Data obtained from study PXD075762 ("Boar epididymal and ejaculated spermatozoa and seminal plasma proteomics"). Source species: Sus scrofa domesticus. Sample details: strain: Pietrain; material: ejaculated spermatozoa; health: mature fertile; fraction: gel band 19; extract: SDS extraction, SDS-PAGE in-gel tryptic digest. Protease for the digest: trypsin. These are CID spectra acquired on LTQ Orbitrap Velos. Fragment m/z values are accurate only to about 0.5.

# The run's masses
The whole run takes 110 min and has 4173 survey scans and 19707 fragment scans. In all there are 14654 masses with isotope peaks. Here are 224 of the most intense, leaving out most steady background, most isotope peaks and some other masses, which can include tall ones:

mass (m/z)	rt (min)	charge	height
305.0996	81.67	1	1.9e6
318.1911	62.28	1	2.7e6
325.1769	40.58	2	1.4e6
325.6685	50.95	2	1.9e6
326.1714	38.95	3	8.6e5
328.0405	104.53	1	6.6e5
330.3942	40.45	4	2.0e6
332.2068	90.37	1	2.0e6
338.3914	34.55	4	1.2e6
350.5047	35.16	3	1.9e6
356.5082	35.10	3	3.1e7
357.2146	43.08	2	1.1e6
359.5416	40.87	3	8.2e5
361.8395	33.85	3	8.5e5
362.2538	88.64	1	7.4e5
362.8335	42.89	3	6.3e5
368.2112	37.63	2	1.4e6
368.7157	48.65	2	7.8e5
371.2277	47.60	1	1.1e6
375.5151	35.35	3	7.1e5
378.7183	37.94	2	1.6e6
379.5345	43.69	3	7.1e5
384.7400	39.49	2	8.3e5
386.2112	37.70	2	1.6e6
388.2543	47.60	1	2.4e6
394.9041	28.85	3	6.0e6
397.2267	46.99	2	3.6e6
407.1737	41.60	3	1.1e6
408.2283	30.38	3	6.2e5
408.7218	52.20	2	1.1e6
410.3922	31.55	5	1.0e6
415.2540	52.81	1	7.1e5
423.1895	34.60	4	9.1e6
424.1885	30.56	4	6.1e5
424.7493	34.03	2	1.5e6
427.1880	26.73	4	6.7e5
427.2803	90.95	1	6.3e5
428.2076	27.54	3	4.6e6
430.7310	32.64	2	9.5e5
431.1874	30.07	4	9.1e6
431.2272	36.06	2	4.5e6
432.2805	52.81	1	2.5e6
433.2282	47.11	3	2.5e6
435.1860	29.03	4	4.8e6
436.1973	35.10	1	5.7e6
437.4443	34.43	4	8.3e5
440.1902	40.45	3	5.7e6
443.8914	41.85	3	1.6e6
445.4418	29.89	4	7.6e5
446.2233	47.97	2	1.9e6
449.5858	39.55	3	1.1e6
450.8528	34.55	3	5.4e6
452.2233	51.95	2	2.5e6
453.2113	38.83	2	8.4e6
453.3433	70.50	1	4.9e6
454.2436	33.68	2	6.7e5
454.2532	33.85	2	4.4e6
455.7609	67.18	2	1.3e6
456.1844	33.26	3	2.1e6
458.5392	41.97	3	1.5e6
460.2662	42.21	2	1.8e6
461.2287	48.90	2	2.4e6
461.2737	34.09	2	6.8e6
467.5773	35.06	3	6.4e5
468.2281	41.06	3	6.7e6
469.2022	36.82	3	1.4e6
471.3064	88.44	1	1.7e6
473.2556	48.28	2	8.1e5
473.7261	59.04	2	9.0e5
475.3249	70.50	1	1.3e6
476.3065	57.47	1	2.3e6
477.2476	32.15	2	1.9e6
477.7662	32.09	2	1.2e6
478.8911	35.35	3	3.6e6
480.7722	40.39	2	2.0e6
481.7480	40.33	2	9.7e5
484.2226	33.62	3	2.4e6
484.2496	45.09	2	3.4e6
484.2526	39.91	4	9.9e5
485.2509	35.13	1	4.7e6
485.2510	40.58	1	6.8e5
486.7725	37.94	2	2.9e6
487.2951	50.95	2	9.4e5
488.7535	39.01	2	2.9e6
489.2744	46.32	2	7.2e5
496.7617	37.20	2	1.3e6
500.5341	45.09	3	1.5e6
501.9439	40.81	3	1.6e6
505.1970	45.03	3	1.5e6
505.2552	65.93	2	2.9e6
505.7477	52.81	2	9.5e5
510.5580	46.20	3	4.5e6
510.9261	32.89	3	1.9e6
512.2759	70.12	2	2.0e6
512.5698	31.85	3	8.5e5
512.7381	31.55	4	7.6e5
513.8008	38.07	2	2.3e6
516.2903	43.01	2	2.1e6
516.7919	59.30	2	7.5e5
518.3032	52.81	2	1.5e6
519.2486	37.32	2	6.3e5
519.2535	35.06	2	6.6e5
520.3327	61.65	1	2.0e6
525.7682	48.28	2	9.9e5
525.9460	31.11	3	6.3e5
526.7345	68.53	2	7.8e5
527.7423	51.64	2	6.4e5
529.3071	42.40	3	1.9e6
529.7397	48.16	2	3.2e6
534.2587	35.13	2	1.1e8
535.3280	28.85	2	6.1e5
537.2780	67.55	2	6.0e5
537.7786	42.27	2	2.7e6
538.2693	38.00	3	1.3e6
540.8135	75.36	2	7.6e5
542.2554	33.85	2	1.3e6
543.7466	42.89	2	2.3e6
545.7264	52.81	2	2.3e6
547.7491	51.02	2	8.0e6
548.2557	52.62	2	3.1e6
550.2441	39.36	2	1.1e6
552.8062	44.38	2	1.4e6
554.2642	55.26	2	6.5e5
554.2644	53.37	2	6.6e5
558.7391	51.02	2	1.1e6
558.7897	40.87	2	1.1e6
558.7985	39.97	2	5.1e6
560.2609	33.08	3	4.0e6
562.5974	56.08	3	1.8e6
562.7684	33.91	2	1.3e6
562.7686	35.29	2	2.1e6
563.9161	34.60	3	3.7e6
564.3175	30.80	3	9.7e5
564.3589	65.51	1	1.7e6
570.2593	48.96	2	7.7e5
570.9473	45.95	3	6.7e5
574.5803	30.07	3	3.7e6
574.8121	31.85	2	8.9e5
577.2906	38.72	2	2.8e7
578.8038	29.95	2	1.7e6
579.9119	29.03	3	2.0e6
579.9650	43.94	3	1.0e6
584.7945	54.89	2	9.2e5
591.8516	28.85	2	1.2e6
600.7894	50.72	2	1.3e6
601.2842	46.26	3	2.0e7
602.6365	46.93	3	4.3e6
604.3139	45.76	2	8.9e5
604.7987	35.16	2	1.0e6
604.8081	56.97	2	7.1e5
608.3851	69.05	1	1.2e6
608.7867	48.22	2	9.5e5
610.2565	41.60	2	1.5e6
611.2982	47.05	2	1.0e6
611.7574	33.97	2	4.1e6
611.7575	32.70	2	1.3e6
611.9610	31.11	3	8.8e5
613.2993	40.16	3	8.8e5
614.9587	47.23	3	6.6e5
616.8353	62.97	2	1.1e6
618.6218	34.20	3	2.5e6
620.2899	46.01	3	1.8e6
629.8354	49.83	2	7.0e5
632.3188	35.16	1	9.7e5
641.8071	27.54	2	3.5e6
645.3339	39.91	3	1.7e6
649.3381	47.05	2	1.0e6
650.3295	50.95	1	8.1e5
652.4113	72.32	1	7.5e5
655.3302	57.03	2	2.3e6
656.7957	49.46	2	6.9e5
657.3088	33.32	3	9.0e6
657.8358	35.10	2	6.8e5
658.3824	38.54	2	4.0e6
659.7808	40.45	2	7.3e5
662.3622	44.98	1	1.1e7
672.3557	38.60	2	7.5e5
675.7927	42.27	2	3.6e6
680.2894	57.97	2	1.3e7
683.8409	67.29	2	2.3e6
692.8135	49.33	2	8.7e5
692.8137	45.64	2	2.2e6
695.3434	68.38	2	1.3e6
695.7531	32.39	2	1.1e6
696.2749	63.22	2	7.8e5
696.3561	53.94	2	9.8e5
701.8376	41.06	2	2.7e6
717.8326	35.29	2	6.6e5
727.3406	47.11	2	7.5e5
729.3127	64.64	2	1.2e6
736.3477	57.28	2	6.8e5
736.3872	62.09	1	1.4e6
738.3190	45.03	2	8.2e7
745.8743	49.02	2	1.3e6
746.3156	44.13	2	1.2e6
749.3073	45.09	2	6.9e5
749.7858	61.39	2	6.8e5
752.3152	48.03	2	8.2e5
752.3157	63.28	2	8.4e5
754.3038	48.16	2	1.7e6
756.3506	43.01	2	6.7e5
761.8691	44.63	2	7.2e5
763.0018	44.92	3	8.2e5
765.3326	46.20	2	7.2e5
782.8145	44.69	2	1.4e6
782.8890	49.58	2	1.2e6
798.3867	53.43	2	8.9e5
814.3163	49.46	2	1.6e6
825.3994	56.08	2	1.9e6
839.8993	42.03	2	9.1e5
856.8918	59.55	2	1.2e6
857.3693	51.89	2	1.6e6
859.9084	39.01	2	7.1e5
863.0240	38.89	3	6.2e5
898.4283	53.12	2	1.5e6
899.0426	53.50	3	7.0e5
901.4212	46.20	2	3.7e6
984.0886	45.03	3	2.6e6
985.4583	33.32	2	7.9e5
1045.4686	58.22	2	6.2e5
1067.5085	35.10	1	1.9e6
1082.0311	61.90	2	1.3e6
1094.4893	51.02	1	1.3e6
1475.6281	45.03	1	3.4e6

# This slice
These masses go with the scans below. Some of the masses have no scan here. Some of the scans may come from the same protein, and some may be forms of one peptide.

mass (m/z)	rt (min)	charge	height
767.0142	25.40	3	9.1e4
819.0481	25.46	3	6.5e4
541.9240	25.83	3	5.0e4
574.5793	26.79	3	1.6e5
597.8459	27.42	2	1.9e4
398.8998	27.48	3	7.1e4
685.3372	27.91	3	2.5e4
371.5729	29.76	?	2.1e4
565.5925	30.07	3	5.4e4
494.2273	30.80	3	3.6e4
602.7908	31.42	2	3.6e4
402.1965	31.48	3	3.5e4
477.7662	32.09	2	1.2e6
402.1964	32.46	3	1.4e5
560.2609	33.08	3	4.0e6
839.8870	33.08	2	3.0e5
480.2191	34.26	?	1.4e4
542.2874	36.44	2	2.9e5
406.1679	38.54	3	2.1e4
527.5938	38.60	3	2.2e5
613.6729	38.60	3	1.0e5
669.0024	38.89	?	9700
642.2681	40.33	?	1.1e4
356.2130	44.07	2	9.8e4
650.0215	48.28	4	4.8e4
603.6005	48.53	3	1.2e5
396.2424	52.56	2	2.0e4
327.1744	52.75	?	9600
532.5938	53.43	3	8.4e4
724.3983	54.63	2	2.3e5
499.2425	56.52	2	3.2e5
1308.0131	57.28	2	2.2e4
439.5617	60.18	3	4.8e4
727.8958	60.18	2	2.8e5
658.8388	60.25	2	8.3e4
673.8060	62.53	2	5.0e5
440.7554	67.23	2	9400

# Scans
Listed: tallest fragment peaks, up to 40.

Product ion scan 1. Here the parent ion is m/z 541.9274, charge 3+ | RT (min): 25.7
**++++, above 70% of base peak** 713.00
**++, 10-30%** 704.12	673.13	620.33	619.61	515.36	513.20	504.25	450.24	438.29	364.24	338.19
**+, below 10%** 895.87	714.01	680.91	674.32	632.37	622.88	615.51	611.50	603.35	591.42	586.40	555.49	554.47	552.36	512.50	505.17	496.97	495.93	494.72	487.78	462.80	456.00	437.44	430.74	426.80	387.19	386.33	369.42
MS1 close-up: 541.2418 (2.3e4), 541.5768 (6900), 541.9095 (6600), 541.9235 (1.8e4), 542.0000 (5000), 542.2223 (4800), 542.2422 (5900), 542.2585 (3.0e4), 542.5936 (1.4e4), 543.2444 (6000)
ID: AKWEAWN[+0.9840]GNKGM[+15.9949]SK - 70%; else AKWEAWNGN[+0.9840]KGM[+15.9949]SK - 10%
Positional isomers that this scan does not fully resolve.
Source protein: Diazepam-binding inhibitor-like 5 (A0A4X1U377), if the peptide is right
Annotation under the best match: 438.29 y4 | 369.42 y7^2 +GNK | 426.80 y8^2 +N[+0.9840] | 555.49 y10^2 +AW | 619.61 y11^2 +E | 713.00 y12^2 +W | 386.33 b3 +AKW | 515.36 b4 +E | 586.40 b5 +A | 364.24 y3-17

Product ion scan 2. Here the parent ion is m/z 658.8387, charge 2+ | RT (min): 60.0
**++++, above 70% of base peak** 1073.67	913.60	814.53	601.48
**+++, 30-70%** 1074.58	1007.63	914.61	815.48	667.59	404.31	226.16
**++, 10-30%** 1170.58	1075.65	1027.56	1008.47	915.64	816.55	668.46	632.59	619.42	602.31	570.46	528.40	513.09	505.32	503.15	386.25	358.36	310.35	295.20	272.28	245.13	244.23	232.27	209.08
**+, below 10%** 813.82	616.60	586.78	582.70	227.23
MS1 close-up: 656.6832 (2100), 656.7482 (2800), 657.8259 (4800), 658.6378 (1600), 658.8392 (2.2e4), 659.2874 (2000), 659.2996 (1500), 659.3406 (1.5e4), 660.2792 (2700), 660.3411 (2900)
ID: DKC[+57.0215]VFPFIYK - 99%
Source protein: Seminal plasma protein pB1 (P80964)
Annotation: 310.35 y2 +YK | 570.46 y4 +FI | 667.59 y5 +P | 814.53 y6 +F | 913.60 y7 +V | 1073.67 y8 +C[+57.0215] | 601.48 y9^2 +K | 244.23 b2 +DK | 404.31 b3 +C[+57.0215] | 1007.63 b8 | 1170.58 b9 +Y | 226.16 b2-18 | 386.25 b3-18 | 668.46 y5 M+1 | 815.48 y6 M+1 | 914.61 y7 M+1 | 1008.47 b8 M+1 | 1074.58 y8 M+1

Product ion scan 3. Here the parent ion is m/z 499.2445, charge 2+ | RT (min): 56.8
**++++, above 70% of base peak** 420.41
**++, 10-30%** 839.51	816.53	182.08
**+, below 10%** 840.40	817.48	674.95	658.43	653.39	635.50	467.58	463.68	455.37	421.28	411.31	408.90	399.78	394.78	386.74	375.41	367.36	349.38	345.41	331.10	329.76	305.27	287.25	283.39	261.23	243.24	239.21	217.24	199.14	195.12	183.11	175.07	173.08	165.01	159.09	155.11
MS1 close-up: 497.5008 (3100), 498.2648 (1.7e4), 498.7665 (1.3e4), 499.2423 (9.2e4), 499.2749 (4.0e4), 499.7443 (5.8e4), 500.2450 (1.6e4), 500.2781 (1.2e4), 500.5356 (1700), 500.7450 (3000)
ID: ASPFHIYY - 90%
Source protein: Carbohydrate-binding protein AWN (P26776)
Annotation: 182.08 y1 +Y | 839.51 y6 | 420.41 y6^2 | 159.09 b2 +AS | 653.39 b6 | 816.53 b7 +Y | 817.48 b7 M+1 | 840.40 y6 M+1

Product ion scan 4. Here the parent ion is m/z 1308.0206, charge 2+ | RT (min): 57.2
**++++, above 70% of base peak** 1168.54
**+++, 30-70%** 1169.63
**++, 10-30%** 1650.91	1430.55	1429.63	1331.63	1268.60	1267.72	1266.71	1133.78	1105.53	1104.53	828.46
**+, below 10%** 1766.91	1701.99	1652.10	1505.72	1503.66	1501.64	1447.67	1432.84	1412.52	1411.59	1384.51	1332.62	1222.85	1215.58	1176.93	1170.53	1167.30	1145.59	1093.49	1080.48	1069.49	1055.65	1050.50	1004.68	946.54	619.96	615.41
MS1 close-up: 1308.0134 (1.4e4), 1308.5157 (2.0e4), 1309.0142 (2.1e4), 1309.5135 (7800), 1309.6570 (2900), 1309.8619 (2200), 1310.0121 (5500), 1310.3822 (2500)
ID: DFSPVC[+57.0215]GSDM[+15.9949]ATYPNEC[+57.0215]TLC[+57.0215]M[+15.9949]K - 35%
Source protein: Serine protease inhibitor Kazal-type 1 (SPINK2, A0A4X1TSF7), if the peptide is right
Annotation: 828.46 y6 | 1168.54 y9 +PNE | 1331.63 y10 +Y | 1503.66 y12 +AT | 1650.91 y13 +M[+15.9949] | 1133.78 y19^2 | 1176.93 y20^2 +S | 1447.67 b13 | 946.54 y16-18^2 | 1266.71 b12-18 | 1429.63 b13-18 | 1169.63 y9 M+1 | 1332.62 y10 M+1 | 1430.55 b13-18 M+1 | 1652.10 y13 M+1

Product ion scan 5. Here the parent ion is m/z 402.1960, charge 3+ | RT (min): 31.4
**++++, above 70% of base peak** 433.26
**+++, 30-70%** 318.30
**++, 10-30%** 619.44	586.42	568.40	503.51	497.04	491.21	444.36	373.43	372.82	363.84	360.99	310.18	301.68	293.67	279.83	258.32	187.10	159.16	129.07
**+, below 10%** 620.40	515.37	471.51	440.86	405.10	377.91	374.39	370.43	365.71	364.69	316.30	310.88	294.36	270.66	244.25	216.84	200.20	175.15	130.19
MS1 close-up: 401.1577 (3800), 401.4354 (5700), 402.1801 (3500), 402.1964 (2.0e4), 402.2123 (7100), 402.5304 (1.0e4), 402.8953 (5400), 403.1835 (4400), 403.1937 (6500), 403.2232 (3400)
ID: AKWEAWN[+0.9840]GNK - 98%
Source protein: Diazepam-binding inhibitor-like 5 (A0A4X1U377)
Annotation: 318.30 y3 +GNK | 433.26 y4 +N[+0.9840] | 619.44 y5 +W | 310.18 y5^2 | 503.51 y8^2 +WEA | 200.20 b2 +AK | 515.37 b4 +WE | 258.32 b4^2 | 586.42 b5 +A | 293.67 b5^2 | 444.36 b7^2 +WN[+0.9840] | 244.25 y2-17 | 568.40 b5-18 | 377.91 b6-18^2 | 159.16 W immonium

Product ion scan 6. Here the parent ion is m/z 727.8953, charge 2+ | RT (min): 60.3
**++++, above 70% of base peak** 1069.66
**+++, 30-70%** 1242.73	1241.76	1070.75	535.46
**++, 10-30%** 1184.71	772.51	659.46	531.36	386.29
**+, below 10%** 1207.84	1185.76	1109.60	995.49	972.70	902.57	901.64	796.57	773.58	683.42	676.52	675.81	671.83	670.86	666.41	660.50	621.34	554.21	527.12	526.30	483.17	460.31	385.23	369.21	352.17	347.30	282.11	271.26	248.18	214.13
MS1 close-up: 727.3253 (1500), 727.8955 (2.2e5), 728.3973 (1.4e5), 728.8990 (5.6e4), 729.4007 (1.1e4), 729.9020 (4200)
ID: NVGDPAEIQALVTK - 99%
Source protein: LYR motif containing 4 (LYRM4, A0A4X1SKN3)
Annotation: 248.18 y2 +TK | 347.30 y3 +V | 460.31 y4 +L | 531.36 y5 +A | 659.46 y6 +Q | 772.51 y7 +I | 901.64 y8 +E | 972.70 y9 +A | 1069.66 y10 +P | 535.46 y10^2 | 1184.71 y11 +D | 1241.76 y12 +G | 621.34 y12^2 | 670.86 y13^2 +V | 214.13 b2 +NV | 271.26 b3 +G | 386.29 b4 +D | 483.17 b5 +P | 554.21 b6 +A | 683.42 b7 +E | 796.57 b8 +I | 995.49 b10 +QA | 1207.84 b12 +LV | 369.21 b4-17 | 666.41 b7-17 | 526.30 a6 | 660.50 y6 M+1 | 773.58 y7 M+1 | 902.57 y8 M+1 | 1070.75 y10 M+1 | 1185.76 y11 M+1 | 1242.73 y12 M+1

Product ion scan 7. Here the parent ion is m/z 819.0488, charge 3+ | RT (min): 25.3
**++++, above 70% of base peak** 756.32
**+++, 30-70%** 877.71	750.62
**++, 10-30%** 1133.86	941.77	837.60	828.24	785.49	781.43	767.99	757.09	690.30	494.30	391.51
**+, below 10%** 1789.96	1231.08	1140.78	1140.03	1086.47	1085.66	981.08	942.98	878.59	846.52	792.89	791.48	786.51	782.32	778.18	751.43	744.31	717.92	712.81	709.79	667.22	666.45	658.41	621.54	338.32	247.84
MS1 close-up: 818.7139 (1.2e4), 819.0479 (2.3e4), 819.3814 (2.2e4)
ID: TSPTGEKVTHTGQAYDDGDYRR at M+1 - 85%
Source protein: NADH dehydrogenase [ubiquinone] iron-sulfur protein 6, mitochondrial (NDUFS6, A0A4X1THU2)
Annotation: 494.30 y3 +YRR | 247.84 y3^2 | 666.45 y5 +GD | 781.43 y6 +D | 391.51 y6^2 | 658.41 y11^2 | 877.71 y15^2 | 941.77 y16^2 +K | 690.30 y18^3 +GE | 1133.86 y20^2 +PT | 756.32 y20^3 | 785.49 y21^3 +S | 837.60 b16^2 | 981.08 b19^2 +DGD | 1140.78 b21^2 +YR | 828.24 y14^2 or b16-18^2

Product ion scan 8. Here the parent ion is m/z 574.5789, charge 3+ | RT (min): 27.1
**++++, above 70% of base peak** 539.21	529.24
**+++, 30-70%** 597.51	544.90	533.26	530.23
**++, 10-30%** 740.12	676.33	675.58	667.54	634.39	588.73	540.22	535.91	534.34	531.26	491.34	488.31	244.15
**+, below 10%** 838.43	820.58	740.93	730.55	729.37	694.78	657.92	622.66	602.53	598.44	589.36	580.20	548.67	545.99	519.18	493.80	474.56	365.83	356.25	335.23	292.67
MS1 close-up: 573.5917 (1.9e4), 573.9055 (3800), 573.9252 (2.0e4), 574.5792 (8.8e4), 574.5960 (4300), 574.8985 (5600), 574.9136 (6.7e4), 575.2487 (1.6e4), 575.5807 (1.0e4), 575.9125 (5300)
ID: unknown

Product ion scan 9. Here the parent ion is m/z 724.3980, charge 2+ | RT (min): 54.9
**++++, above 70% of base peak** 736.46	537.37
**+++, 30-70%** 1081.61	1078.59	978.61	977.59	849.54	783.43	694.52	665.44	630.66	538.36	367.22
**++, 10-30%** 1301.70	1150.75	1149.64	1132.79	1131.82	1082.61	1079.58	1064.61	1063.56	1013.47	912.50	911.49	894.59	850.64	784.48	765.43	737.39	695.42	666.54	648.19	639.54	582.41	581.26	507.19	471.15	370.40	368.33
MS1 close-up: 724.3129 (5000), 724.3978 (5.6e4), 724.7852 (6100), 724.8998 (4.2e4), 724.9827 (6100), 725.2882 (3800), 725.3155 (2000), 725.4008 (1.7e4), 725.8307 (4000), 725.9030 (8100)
ID: GLQATQLAQGLGYK - 99%
Source protein: Thiosulfate:glutathione sulfurtransferase isoform 1 (A0A480LCU5)
Annotation: 367.22 y3 +GYK | 537.37 y5 +GL | 665.44 y6 +Q | 736.46 y7 +A | 849.54 y8 +L | 977.59 y9 +Q | 1078.59 y10 +T | 1149.64 y11 +A | 639.54 y12^2 +Q | 370.40 b4 | 471.15 b5 +T | 783.43 b8 +QLA | 911.49 b9 +Q | 1081.61 b11 +GL | 1301.70 b13 +GY | 581.26 b6-18 | 765.43 b8-18 | 1063.56 b11-18 | 1064.61 b11-17 | 538.36 y5 M+1 | 666.54 y6 M+1 | 737.39 y7 M+1 | 784.48 b8 M+1 | 850.64 y8 M+1 | 912.50 b9 M+1 | 1079.58 y10 M+1 | 1082.61 b11 M+1 | 1150.75 y11 M+1

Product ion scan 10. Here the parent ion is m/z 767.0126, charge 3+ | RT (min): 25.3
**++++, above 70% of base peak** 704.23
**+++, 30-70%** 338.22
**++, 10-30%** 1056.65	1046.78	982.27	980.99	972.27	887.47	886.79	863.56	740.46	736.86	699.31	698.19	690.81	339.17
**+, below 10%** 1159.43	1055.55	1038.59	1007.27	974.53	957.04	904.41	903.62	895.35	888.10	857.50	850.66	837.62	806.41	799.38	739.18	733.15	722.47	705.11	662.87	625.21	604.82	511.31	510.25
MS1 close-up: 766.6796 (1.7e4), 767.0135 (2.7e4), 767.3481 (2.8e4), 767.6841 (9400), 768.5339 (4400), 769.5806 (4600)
ID: TSPTGEKVTHTGQAYDDGDYR at M+1 - 90%
Source protein: NADH dehydrogenase [ubiquinone] iron-sulfur protein 6, mitochondrial (NDUFS6, A0A4X1THU2)
Annotation: 338.22 y2 +YR | 510.25 y4 +GD | 625.21 y5 +D | 740.46 y6 +D | 903.62 y7 +Y | 974.53 y8 +A | 1159.43 y10 +GQ | 799.38 y14^2 | 863.56 y15^2 +K | 1007.27 y18^2 +TGE | 1055.55 y19^2 +P | 704.23 y19^3 | 1038.59 b10 | 662.87 b13^2 +TGQ | 837.62 b16^2 +AYD | 895.35 b17^2 +D | 980.99 b19^2 +GD | 722.47 y6-18 | 1046.78 y19-18^2 | 972.27 b19-18^2

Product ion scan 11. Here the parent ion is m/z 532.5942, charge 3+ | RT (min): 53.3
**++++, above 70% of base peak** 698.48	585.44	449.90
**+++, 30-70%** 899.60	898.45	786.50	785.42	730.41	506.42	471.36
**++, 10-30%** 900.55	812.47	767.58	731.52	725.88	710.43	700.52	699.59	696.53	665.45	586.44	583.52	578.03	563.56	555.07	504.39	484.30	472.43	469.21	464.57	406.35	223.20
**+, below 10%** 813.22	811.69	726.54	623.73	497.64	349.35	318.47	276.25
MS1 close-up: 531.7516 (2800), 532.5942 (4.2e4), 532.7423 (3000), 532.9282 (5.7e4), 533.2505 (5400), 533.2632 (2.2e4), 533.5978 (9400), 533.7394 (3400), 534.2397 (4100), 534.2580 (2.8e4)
ID: no peptide assigned

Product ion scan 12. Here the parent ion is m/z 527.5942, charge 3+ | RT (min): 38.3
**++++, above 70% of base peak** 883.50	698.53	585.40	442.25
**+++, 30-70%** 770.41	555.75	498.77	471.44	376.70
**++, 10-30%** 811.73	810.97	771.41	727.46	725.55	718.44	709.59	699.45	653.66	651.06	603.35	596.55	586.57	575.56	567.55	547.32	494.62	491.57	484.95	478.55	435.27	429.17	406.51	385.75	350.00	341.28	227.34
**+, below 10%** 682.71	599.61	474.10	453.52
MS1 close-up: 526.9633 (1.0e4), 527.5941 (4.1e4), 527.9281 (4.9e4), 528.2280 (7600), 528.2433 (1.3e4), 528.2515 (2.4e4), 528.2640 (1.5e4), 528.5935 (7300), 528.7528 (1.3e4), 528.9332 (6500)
ID: YRQHPSNFQFQ[+0.9840]K - 45%; else YRQHPSNFQ[+0.9840]FQK - 40%
Positional isomers that this scan does not fully resolve.
Source protein: Nebulin isoform 3 (A0A481BBQ7)
Annotation under the best match: 698.53 y5 | 350.00 y5^2 | 498.77 y8^2 +PSN | 567.55 y9^2 +H | 585.40 b4 | 883.50 b7 +PSN | 442.25 b7^2 | 653.66 b10^2 +FQF | 586.57 b4 M+1 | 699.45 y5 M+1

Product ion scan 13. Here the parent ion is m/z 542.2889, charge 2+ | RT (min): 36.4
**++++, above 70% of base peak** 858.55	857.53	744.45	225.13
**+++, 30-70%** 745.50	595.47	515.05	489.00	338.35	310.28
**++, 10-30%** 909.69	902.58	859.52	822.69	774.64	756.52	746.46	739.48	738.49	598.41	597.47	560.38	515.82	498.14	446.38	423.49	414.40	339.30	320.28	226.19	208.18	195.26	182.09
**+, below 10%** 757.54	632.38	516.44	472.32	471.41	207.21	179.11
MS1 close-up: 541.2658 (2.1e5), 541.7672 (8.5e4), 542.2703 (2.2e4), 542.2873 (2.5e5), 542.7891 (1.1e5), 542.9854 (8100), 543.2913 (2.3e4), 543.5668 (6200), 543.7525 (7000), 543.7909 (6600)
ID: SSSNIATIKY - 99%
Source protein: Carbohydrate-binding protein AWN (P26776)
Annotation: 182.09 y1 +Y | 310.28 y2 +K | 423.49 y3 +I | 595.47 y5 +AT | 822.69 y7 +NI | 909.69 y8 +S | 560.38 b6 | 774.64 b8 +TI | 902.58 b9 +K | 471.41 b5-18 | 472.32 b5-17 | 756.52 b8-18 | 757.54 b8-18 M+1

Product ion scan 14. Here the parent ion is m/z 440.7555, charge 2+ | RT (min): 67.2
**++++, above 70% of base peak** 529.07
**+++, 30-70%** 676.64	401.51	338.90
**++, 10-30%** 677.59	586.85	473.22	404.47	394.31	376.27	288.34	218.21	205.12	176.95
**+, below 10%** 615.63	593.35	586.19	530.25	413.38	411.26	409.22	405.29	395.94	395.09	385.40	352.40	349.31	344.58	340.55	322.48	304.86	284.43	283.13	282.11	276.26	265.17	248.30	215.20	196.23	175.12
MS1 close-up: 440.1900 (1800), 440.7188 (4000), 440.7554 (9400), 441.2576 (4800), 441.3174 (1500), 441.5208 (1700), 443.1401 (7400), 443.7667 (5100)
ID: GM[+15.9949]FKLLR - 95%
Source protein: Cilia- and flagella-associated protein 57 (A0A480RX35)
Annotation: 175.12 y1 +R | 288.34 y2 +L | 401.51 y3 +L | 676.64 y5 +FK | 338.90 y5^2 | 205.12 b2 +GM[+15.9949] | 352.40 b3 +F | 593.35 b5 +KL | 677.59 y5 M+1

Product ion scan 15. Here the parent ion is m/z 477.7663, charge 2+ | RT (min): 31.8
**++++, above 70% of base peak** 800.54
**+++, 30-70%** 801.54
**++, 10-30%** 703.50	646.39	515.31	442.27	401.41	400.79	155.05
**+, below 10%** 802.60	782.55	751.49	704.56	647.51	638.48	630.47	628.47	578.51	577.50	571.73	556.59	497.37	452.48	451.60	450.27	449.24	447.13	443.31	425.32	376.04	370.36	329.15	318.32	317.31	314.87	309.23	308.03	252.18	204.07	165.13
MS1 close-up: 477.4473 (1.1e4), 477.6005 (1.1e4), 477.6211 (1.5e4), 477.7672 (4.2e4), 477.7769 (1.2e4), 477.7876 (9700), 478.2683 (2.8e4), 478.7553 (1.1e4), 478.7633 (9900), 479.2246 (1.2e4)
ID: GPPGSEIIGK - 99%
Source protein: Carbohydrate-binding protein AWN (P26776)
Annotation: 204.07 y2 +GK | 317.31 y3 +I | 646.39 y6 +SEI | 703.50 y7 +G | 800.54 y8 +P | 400.79 y8^2 | 155.05 b2 +GP | 252.18 b3 +P | 309.23 b4 +G | 638.48 b7 +SEI | 751.49 b8 +I | 628.47 y6-18 | 782.55 y8-18 | 647.51 y6 M+1 | 704.56 y7 M+1 | 801.54 y8 M+1

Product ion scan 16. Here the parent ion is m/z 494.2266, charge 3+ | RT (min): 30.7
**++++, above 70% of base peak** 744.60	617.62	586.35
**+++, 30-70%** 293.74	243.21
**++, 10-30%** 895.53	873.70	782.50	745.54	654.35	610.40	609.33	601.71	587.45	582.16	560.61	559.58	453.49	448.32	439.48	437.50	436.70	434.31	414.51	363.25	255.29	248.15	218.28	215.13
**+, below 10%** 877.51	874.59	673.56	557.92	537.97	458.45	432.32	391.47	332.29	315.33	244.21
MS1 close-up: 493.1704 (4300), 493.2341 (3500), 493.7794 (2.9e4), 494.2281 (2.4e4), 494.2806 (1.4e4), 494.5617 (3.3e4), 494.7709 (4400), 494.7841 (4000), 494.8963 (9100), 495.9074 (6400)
ID: SC[+57.0215]DQYKLPGC[+57.0215]PR - 99%
Source protein: Serine protease inhibitor Kazal-type 1 (SPINK2, A0A4X1TSF7)
Annotation: 432.32 y3 +C[+57.0215]PR | 586.35 y5 +PG | 293.74 y5^2 | 414.51 y7^2 +KL | 617.62 y10^2 +DQY | 248.15 b2 +SC[+57.0215] | 363.25 b3 +D | 654.35 b5 +QY | 782.50 b6 +K | 895.53 b7 +L | 448.32 b7^2 | 255.29 y2-17 | 877.51 b7-18 | 439.48 b7-18^2 | 587.45 y5 M+1

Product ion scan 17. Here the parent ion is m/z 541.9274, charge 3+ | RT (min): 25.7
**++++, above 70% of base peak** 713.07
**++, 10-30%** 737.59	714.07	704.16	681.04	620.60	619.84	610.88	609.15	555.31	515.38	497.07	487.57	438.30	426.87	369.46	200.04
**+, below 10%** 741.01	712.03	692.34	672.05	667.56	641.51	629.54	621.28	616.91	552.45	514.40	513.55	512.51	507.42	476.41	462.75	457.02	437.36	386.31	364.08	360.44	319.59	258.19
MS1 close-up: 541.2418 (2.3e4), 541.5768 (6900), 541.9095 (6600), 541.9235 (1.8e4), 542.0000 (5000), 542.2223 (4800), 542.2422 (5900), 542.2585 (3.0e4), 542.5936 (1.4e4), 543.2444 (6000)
Against scan 5, the neutral mass is about 419.19 Da heavier. Shared peaks include scan 5's b4 and b4^2. Moved by the same mass, divided by the ion's charge: that scan's y3 to 737.59 (y7 here), y8^2 to 713.07 (y12^2 here).
ID: AKWEAWN[+0.9840]GNKGM[+15.9949]SK - 85%
Source protein: Diazepam-binding inhibitor-like 5 (A0A4X1U377)
Annotation: 438.30 y4 | 737.59 y7 +GNK | 369.46 y7^2 | 426.87 y8^2 +N[+0.9840] | 555.31 y10^2 +AW | 619.84 y11^2 +E | 713.07 y12^2 +W | 386.31 b3 +AKW | 515.38 b4 +E | 258.19 b4^2 | 610.88 y11-18^2

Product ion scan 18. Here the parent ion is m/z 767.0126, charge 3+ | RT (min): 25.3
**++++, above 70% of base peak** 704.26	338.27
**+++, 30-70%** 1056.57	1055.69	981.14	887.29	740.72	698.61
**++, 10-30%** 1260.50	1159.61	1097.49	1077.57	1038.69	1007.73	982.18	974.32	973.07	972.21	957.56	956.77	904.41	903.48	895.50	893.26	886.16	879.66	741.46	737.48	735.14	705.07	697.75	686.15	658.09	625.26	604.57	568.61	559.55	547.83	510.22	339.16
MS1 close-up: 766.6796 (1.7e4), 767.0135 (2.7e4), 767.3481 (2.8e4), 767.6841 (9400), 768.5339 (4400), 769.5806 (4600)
ID: TSPTGEKVTHTGQAYDDGDYR at M+1 - 98%
Source protein: NADH dehydrogenase [ubiquinone] iron-sulfur protein 6, mitochondrial (NDUFS6, A0A4X1THU2)
Annotation: 338.27 y2 +YR | 510.22 y4 +GD | 625.26 y5 +D | 903.48 y7 +YD | 974.32 y8 +A | 1159.61 y10 +GQ | 1260.50 y11 +T | 956.77 y17^2 | 1055.69 y19^2 +PT | 704.26 y19^3 | 1038.69 b10 | 698.61 b14^2 | 981.14 b19^2 | 886.16 b17-18^2 | 972.21 b19-18^2 | 904.41 y7 M+1

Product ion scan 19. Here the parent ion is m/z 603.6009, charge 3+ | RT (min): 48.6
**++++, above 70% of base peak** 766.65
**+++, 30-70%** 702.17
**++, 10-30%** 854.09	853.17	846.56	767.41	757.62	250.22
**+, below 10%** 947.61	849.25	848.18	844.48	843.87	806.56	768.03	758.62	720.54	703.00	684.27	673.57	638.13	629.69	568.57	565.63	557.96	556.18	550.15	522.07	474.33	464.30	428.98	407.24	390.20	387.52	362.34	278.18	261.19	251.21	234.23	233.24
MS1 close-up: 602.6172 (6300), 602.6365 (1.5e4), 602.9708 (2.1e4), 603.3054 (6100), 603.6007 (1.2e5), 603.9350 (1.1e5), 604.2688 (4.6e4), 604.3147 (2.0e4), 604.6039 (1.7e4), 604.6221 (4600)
ID: NYEGAYREW[+31.9898]FQKEG - 80%
Source protein: Thiosulfate:glutathione sulfurtransferase isoform 1 (A0A480LCU5), if the peptide is right
Annotation: 638.13 y9^2 | 673.57 y10^2 +A | 702.17 y11^2 +G | 766.65 y12^2 +E | 848.18 y13^2 +Y | 278.18 b2 +NY | 407.24 b3 +E | 464.30 b4 +G | 757.62 y12-18^2 | 261.19 b2-17 | 390.20 b3-17 | 250.22 a2

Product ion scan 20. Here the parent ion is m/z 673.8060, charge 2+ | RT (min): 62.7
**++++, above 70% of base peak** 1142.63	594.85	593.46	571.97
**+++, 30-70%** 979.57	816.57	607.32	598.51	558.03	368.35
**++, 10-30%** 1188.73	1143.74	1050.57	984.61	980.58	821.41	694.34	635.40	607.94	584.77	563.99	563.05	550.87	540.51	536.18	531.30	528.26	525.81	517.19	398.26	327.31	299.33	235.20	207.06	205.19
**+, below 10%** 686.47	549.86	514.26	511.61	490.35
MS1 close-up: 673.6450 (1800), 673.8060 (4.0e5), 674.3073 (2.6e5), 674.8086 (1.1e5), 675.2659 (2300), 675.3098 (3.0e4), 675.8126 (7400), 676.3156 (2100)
Relative to scan 3, the neutral mass is about 349.12 Da heavier. Recurring here: that scan's b7. Shifted by that mass, divided by the ion's charge: that scan's y1 to 531.30 (y4 here), y6 to 1188.73 (y9 here), y6^2 to 594.85 (y9^2 here).
ID: ASPFHIYYYAD - 99%
Source protein: Carbohydrate-binding protein AWN (P26776)
Annotation: 205.19 y2 +AD | 368.35 y3 +Y | 531.30 y4 +Y | 694.34 y5 +Y | 1188.73 y9 | 594.85 y9^2 | 327.31 b6^2 | 816.57 b7 +Y | 979.57 b8 +Y | 490.35 b8^2 | 1142.63 b9 +Y | 571.97 b9^2 | 607.32 b10^2 +A | 514.26 y4-17 | 635.40 b6-18 | 980.58 b8 M+1 | 1143.74 b9 M+1

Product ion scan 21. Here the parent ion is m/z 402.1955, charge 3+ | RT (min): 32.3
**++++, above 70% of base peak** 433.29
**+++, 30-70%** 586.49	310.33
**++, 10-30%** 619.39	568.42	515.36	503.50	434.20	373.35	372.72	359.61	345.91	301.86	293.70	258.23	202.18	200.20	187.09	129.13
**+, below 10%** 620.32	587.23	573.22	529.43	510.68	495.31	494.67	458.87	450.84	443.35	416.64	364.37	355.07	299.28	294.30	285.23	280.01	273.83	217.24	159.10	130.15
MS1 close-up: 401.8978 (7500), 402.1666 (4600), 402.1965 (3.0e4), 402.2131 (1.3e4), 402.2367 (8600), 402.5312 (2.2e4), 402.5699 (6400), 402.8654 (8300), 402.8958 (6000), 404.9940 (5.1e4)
Same precursor as scan 5. Recurring here: that scan's b4, b4^2, b5, b5^2, y4, y5, y5^2 and y8^2.
ID: AKWEAWN[+0.9840]GNK - 65%; else AKWEAWNGN[+0.9840]K - 30%
Positional isomers that this scan does not fully resolve.
Source protein: Diazepam-binding inhibitor-like 5 (A0A4X1U377)
Annotation under the best match: 433.29 y4 | 217.24 y4^2 | 619.39 y5 +W | 310.33 y5^2 | 345.91 y6^2 +A | 503.50 y8^2 +WE | 200.20 b2 +AK | 515.36 b4 +WE | 258.23 b4^2 | 586.49 b5 +A | 293.70 b5^2 | 568.42 b5-18 | 159.10 W immonium | 434.20 y4 M+1 | 620.32 y5 M+1

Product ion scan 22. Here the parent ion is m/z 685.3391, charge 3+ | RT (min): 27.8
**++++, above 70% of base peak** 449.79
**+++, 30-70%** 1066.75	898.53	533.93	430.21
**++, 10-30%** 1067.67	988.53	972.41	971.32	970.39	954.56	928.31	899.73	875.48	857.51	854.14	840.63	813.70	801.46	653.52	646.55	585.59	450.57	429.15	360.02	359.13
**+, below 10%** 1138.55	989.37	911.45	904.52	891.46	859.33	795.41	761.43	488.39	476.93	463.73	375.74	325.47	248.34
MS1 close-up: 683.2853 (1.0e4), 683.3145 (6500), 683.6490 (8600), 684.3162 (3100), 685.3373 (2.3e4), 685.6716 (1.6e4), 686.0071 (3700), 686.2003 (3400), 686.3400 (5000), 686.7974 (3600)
ID: QATQGDC[+57.0215]NIPAPPATDAKAK - 90%
Source protein: Diazepam-binding inhibitor-like 5 (A0A4X1U377)
Annotation: 801.46 y8 | 898.53 y9 +P | 449.79 y9^2 | 1066.75 y11 +PA | 533.93 y11^2 | 813.70 y16^2 | 585.59 y17^3 +Q | 928.31 y18^2 +T | 429.15 b4 | 761.43 b7 +GDC[+57.0215] | 875.48 b8 +N | 988.53 b9 +I | 857.51 b8-18 | 970.39 b9-18 | 971.32 b9-17 | 1138.55 b11-18 | 954.56 b19^2 or y19-18^2 | 899.73 y9 M+1 | 989.37 b9 M+1 | 1067.67 y11 M+1

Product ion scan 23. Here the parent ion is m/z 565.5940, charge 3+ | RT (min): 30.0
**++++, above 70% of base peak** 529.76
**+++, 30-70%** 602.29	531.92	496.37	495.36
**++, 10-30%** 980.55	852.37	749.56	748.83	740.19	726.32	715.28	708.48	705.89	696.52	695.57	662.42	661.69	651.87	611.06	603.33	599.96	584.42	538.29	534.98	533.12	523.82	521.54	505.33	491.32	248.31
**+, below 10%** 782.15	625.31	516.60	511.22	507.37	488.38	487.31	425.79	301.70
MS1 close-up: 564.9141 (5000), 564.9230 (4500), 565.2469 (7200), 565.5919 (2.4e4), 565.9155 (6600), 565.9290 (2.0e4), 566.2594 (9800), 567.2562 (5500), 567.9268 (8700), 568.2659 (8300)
ID: TPSC[+57.0215]DQYKLPGC[+57.0215]P[+15.9949]R - 20%; else TPSC[+57.0215]DQYKLP[+15.9949]GC[+57.0215]PR - 10%
Positional isomers that this scan does not fully resolve.
Source protein: Serine protease inhibitor Kazal-type 1 (SPINK2, A0A4X1TSF7), if the peptide is right
Annotation under the best match: 505.33 y4 | 602.29 y5 +P | 301.70 y5^2 | 715.28 y6 +L | 625.31 y10^2 | 748.83 y12^2 +SC[+57.0215] | 531.92 y13^3 +P | 852.37 b7 | 980.55 b8 +K | 487.31 y4-18 | 584.42 y5-18 | 538.29 b9-18^2 | 695.57 b12-18^2 | 603.33 y5 M+1

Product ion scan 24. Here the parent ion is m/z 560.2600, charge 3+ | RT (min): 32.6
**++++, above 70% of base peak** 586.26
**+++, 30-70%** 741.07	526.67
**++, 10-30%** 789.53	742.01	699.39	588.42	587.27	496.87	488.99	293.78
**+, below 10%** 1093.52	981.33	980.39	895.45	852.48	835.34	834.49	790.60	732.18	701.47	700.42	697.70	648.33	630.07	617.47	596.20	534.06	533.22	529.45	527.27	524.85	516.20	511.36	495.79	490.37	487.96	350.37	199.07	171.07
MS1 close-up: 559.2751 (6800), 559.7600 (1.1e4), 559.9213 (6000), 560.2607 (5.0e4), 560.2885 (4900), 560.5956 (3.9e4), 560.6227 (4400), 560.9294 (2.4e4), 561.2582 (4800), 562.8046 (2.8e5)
Against scan 16, this peptide measures about 198.10 Da heavier. Recurring here: scan 16's y5, y5^2 and y10^2. Shifted by that mass: scan 16's b6 to 980.39 (b8 here), b7 to 1093.52 (b9 here).
ID: TPSC[+57.0215]DQYKLPGC[+57.0215]PR - 99%
Source protein: Serine protease inhibitor Kazal-type 1 (SPINK2, A0A4X1TSF7)
Annotation: 586.26 y5 | 293.78 y5^2 | 699.39 y6 +L | 350.37 y6^2 | 495.79 y8^2 +YK | 617.47 y10^2 +DQ | 697.70 y11^2 +C[+57.0215] | 741.07 y12^2 +S | 789.53 y13^2 +P | 526.67 y13^3 | 199.07 b2 +TP | 980.39 b8 | 1093.52 b9 +L | 171.07 a2 | 533.22 a5 | 587.27 y5 M+1 | 700.42 y6 M+1 | 981.33 b8 M+1

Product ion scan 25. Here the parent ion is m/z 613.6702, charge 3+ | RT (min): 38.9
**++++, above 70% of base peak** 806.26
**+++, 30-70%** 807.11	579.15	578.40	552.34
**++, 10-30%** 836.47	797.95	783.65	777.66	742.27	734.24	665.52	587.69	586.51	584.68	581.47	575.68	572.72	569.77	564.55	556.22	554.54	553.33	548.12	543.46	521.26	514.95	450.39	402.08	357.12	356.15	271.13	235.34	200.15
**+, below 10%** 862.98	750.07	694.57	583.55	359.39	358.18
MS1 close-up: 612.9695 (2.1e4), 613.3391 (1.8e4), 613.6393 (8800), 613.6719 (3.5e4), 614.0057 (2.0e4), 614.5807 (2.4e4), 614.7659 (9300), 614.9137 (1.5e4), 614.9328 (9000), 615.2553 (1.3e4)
ID: NLGSN[+0.9840]RPLSPHITIYR - 60%; else N[+0.9840]LGSNRPLSPHITIYR - 15%; else NLGSNRPLSPHITIYR at M+1 - 5%
Source protein: Succinate dehydrogenase cytochrome b560 subunit, mitochondrial (SDHC, D0VWV4), if the peptide is right
Annotation under the best match: 552.34 y4 | 665.52 y5 +I | 450.39 y7^2 +PH | 806.26 y14^2 | 862.98 y15^2 +L | 587.69 b11^2 | 200.15 a2 | 579.15 b11-18^2 or b11-17^2 | 553.33 y4 M+1

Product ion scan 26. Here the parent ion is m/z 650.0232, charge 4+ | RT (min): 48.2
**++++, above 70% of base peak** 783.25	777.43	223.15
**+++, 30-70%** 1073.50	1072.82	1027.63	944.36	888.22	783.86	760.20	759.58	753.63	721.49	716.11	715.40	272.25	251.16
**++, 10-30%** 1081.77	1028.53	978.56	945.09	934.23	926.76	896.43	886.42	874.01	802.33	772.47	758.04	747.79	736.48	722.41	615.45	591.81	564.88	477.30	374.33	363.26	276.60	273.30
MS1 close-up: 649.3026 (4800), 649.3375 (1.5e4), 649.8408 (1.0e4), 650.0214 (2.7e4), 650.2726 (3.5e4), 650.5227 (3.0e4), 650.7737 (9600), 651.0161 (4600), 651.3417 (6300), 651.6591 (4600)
ID: none found

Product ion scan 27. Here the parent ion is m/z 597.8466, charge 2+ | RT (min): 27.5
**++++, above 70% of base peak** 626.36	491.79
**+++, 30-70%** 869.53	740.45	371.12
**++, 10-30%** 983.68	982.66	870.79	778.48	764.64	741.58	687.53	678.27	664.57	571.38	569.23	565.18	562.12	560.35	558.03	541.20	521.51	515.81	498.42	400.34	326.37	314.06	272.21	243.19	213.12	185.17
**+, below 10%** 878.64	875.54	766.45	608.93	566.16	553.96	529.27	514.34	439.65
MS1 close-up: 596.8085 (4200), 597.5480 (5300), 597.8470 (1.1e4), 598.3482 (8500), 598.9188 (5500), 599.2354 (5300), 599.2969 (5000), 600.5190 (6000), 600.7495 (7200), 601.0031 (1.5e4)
ID: LVIENPEKPR - 99%
Source protein: LYR motif containing 4 (LYRM4, A0A4X1SKN3)
Annotation: 272.21 y2 +PR | 400.34 y3 +K | 529.27 y4 +E | 626.36 y5 +P | 314.06 y5^2 | 740.45 y6 +N | 371.12 y6^2 | 869.53 y7 +E | 982.66 y8 +I | 491.79 y8^2 | 213.12 b2 +LV | 326.37 b3 +I | 569.23 b5 +EN | 778.48 b7-17 | 185.17 a2 | 741.58 y6 M+1 | 983.68 y8 M+1

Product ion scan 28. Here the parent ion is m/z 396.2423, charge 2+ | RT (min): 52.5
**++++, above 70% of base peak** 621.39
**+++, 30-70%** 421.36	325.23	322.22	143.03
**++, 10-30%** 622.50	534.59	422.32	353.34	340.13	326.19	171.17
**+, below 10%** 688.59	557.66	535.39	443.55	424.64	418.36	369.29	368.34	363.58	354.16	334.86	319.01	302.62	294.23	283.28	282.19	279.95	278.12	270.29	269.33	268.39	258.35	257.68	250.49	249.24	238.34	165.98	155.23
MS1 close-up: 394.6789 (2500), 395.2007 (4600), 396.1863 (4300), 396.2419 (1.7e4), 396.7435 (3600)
ID: GISLVFR - 95%
Source protein: Carbohydrate-binding protein AWN (P26776)
Annotation: 322.22 y2 +FR | 421.36 y3 +V | 534.59 y4 +L | 621.39 y5 +S | 171.17 b2 +GI | 353.34 b4-18 | 143.03 a2 | 422.32 y3 M+1 | 535.39 y4 M+1 | 622.50 y5 M+1

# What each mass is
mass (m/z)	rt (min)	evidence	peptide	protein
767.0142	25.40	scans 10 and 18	TSPTGEKVTHTGQAYDDGDYR at M+1	NDUFS6
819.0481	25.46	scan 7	TSPTGEKVTHTGQAYDDGDYRR at M+1	NDUFS6
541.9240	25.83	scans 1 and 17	AKWEAWN[+0.9840]GNKGM[+15.9949]SK	Diazepam-binding inhibitor-like 5 (A0A4X1U377)
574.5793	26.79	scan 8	unknown	-
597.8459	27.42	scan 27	LVIENPEKPR	LYRM4
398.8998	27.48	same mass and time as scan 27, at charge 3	LVIENPEKPR	LYRM4
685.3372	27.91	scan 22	QATQGDC[+57.0215]NIPAPPATDAKAK	Diazepam-binding inhibitor-like 5 (A0A4X1U377)
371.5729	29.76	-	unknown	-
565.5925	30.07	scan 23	TPSC[+57.0215]DQYKLPGC[+57.0215]P[+15.9949]R (only a guess)	SPINK2, if the peptide is right
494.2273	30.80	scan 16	SC[+57.0215]DQYKLPGC[+57.0215]PR	SPINK2
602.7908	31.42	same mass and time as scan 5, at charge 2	AKWEAWN[+0.9840]GNK	Diazepam-binding inhibitor-like 5 (A0A4X1U377)
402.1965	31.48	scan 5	AKWEAWN[+0.9840]GNK	Diazepam-binding inhibitor-like 5 (A0A4X1U377)
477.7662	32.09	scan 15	GPPGSEIIGK	Carbohydrate-binding protein AWN (P26776)
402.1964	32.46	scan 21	AKWEAWN[+0.9840]GNK (site uncertain)	Diazepam-binding inhibitor-like 5 (A0A4X1U377)
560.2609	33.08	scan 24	TPSC[+57.0215]DQYKLPGC[+57.0215]PR	SPINK2
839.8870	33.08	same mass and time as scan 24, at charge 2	TPSC[+57.0215]DQYKLPGC[+57.0215]PR	SPINK2
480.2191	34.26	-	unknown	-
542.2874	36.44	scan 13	SSSNIATIKY	Carbohydrate-binding protein AWN (P26776)
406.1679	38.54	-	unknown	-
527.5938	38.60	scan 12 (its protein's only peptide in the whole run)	YRQHPSNFQFQ[+0.9840]K (site uncertain)	Nebulin isoform 3 (A0A481BBQ7) (rests on one peptide)
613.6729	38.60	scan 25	NLGSN[+0.9840]RPLSPHITIYR (uncertain)	SDHC, if the peptide is right
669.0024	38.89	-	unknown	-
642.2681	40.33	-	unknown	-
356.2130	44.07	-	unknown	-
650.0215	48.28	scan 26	unknown	-
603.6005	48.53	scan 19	NYEGAYREW[+31.9898]FQKEG (uncertain)	Thiosulfate:glutathione sulfurtransferase isoform 1 (A0A480LCU5), if the peptide is right
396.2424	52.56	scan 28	GISLVFR	Carbohydrate-binding protein AWN (P26776)
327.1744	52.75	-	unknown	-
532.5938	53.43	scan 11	unknown	-
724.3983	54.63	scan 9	GLQATQLAQGLGYK	Thiosulfate:glutathione sulfurtransferase isoform 1 (A0A480LCU5)
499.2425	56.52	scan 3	ASPFHIYY	Carbohydrate-binding protein AWN (P26776)
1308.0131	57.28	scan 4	DFSPVC[+57.0215]GSDM[+15.9949]ATYPNEC[+57.0215]TLC[+57.0215]M[+15.9949]K (only a guess)	SPINK2, if the peptide is right
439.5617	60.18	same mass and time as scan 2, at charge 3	DKC[+57.0215]VFPFIYK	Seminal plasma protein pB1 (P80964)
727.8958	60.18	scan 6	NVGDPAEIQALVTK	LYRM4
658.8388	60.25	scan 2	DKC[+57.0215]VFPFIYK	Seminal plasma protein pB1 (P80964)
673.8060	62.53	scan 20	ASPFHIYYYAD	Carbohydrate-binding protein AWN (P26776)
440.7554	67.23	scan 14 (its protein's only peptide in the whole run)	GM[+15.9949]FKLLR	Cilia- and flagella-associated protein 57 (A0A480RX35) (rests on one peptide)

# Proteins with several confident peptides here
- Scans 3, 13, 15, 20 and 28: 5 peptides of Carbohydrate-binding protein AWN (P26776). These scans cover residues 83-92, 96-112 and 120-130 of its 153 residues.
- Scans 5, 17, 21 and 22: 3 peptides of Diazepam-binding inhibitor-like 5 (A0A4X1U377). These scans cover residues 34-67 of its 87 residues. Scan 1 may belong here too.
- Scans 6 and 27: 2 peptides of LYR motif containing 4 (LYRM4, A0A4X1SKN3). These scans cover residues 45-58 and 81-90 of its 91 residues.
- Scans 7, 10 and 18: 2 peptides of NADH dehydrogenase [ubiquinone] iron-sulfur protein 6, mitochondrial (NDUFS6, A0A4X1THU2). These scans cover residues 31-52 of its 123 residues.
- Scans 16 and 24: 2 peptides of Serine protease inhibitor Kazal-type 1 (SPINK2, A0A4X1TSF7). These scans cover residues 34-47 of its 85 residues. Scans 4 and 23 may belong here too.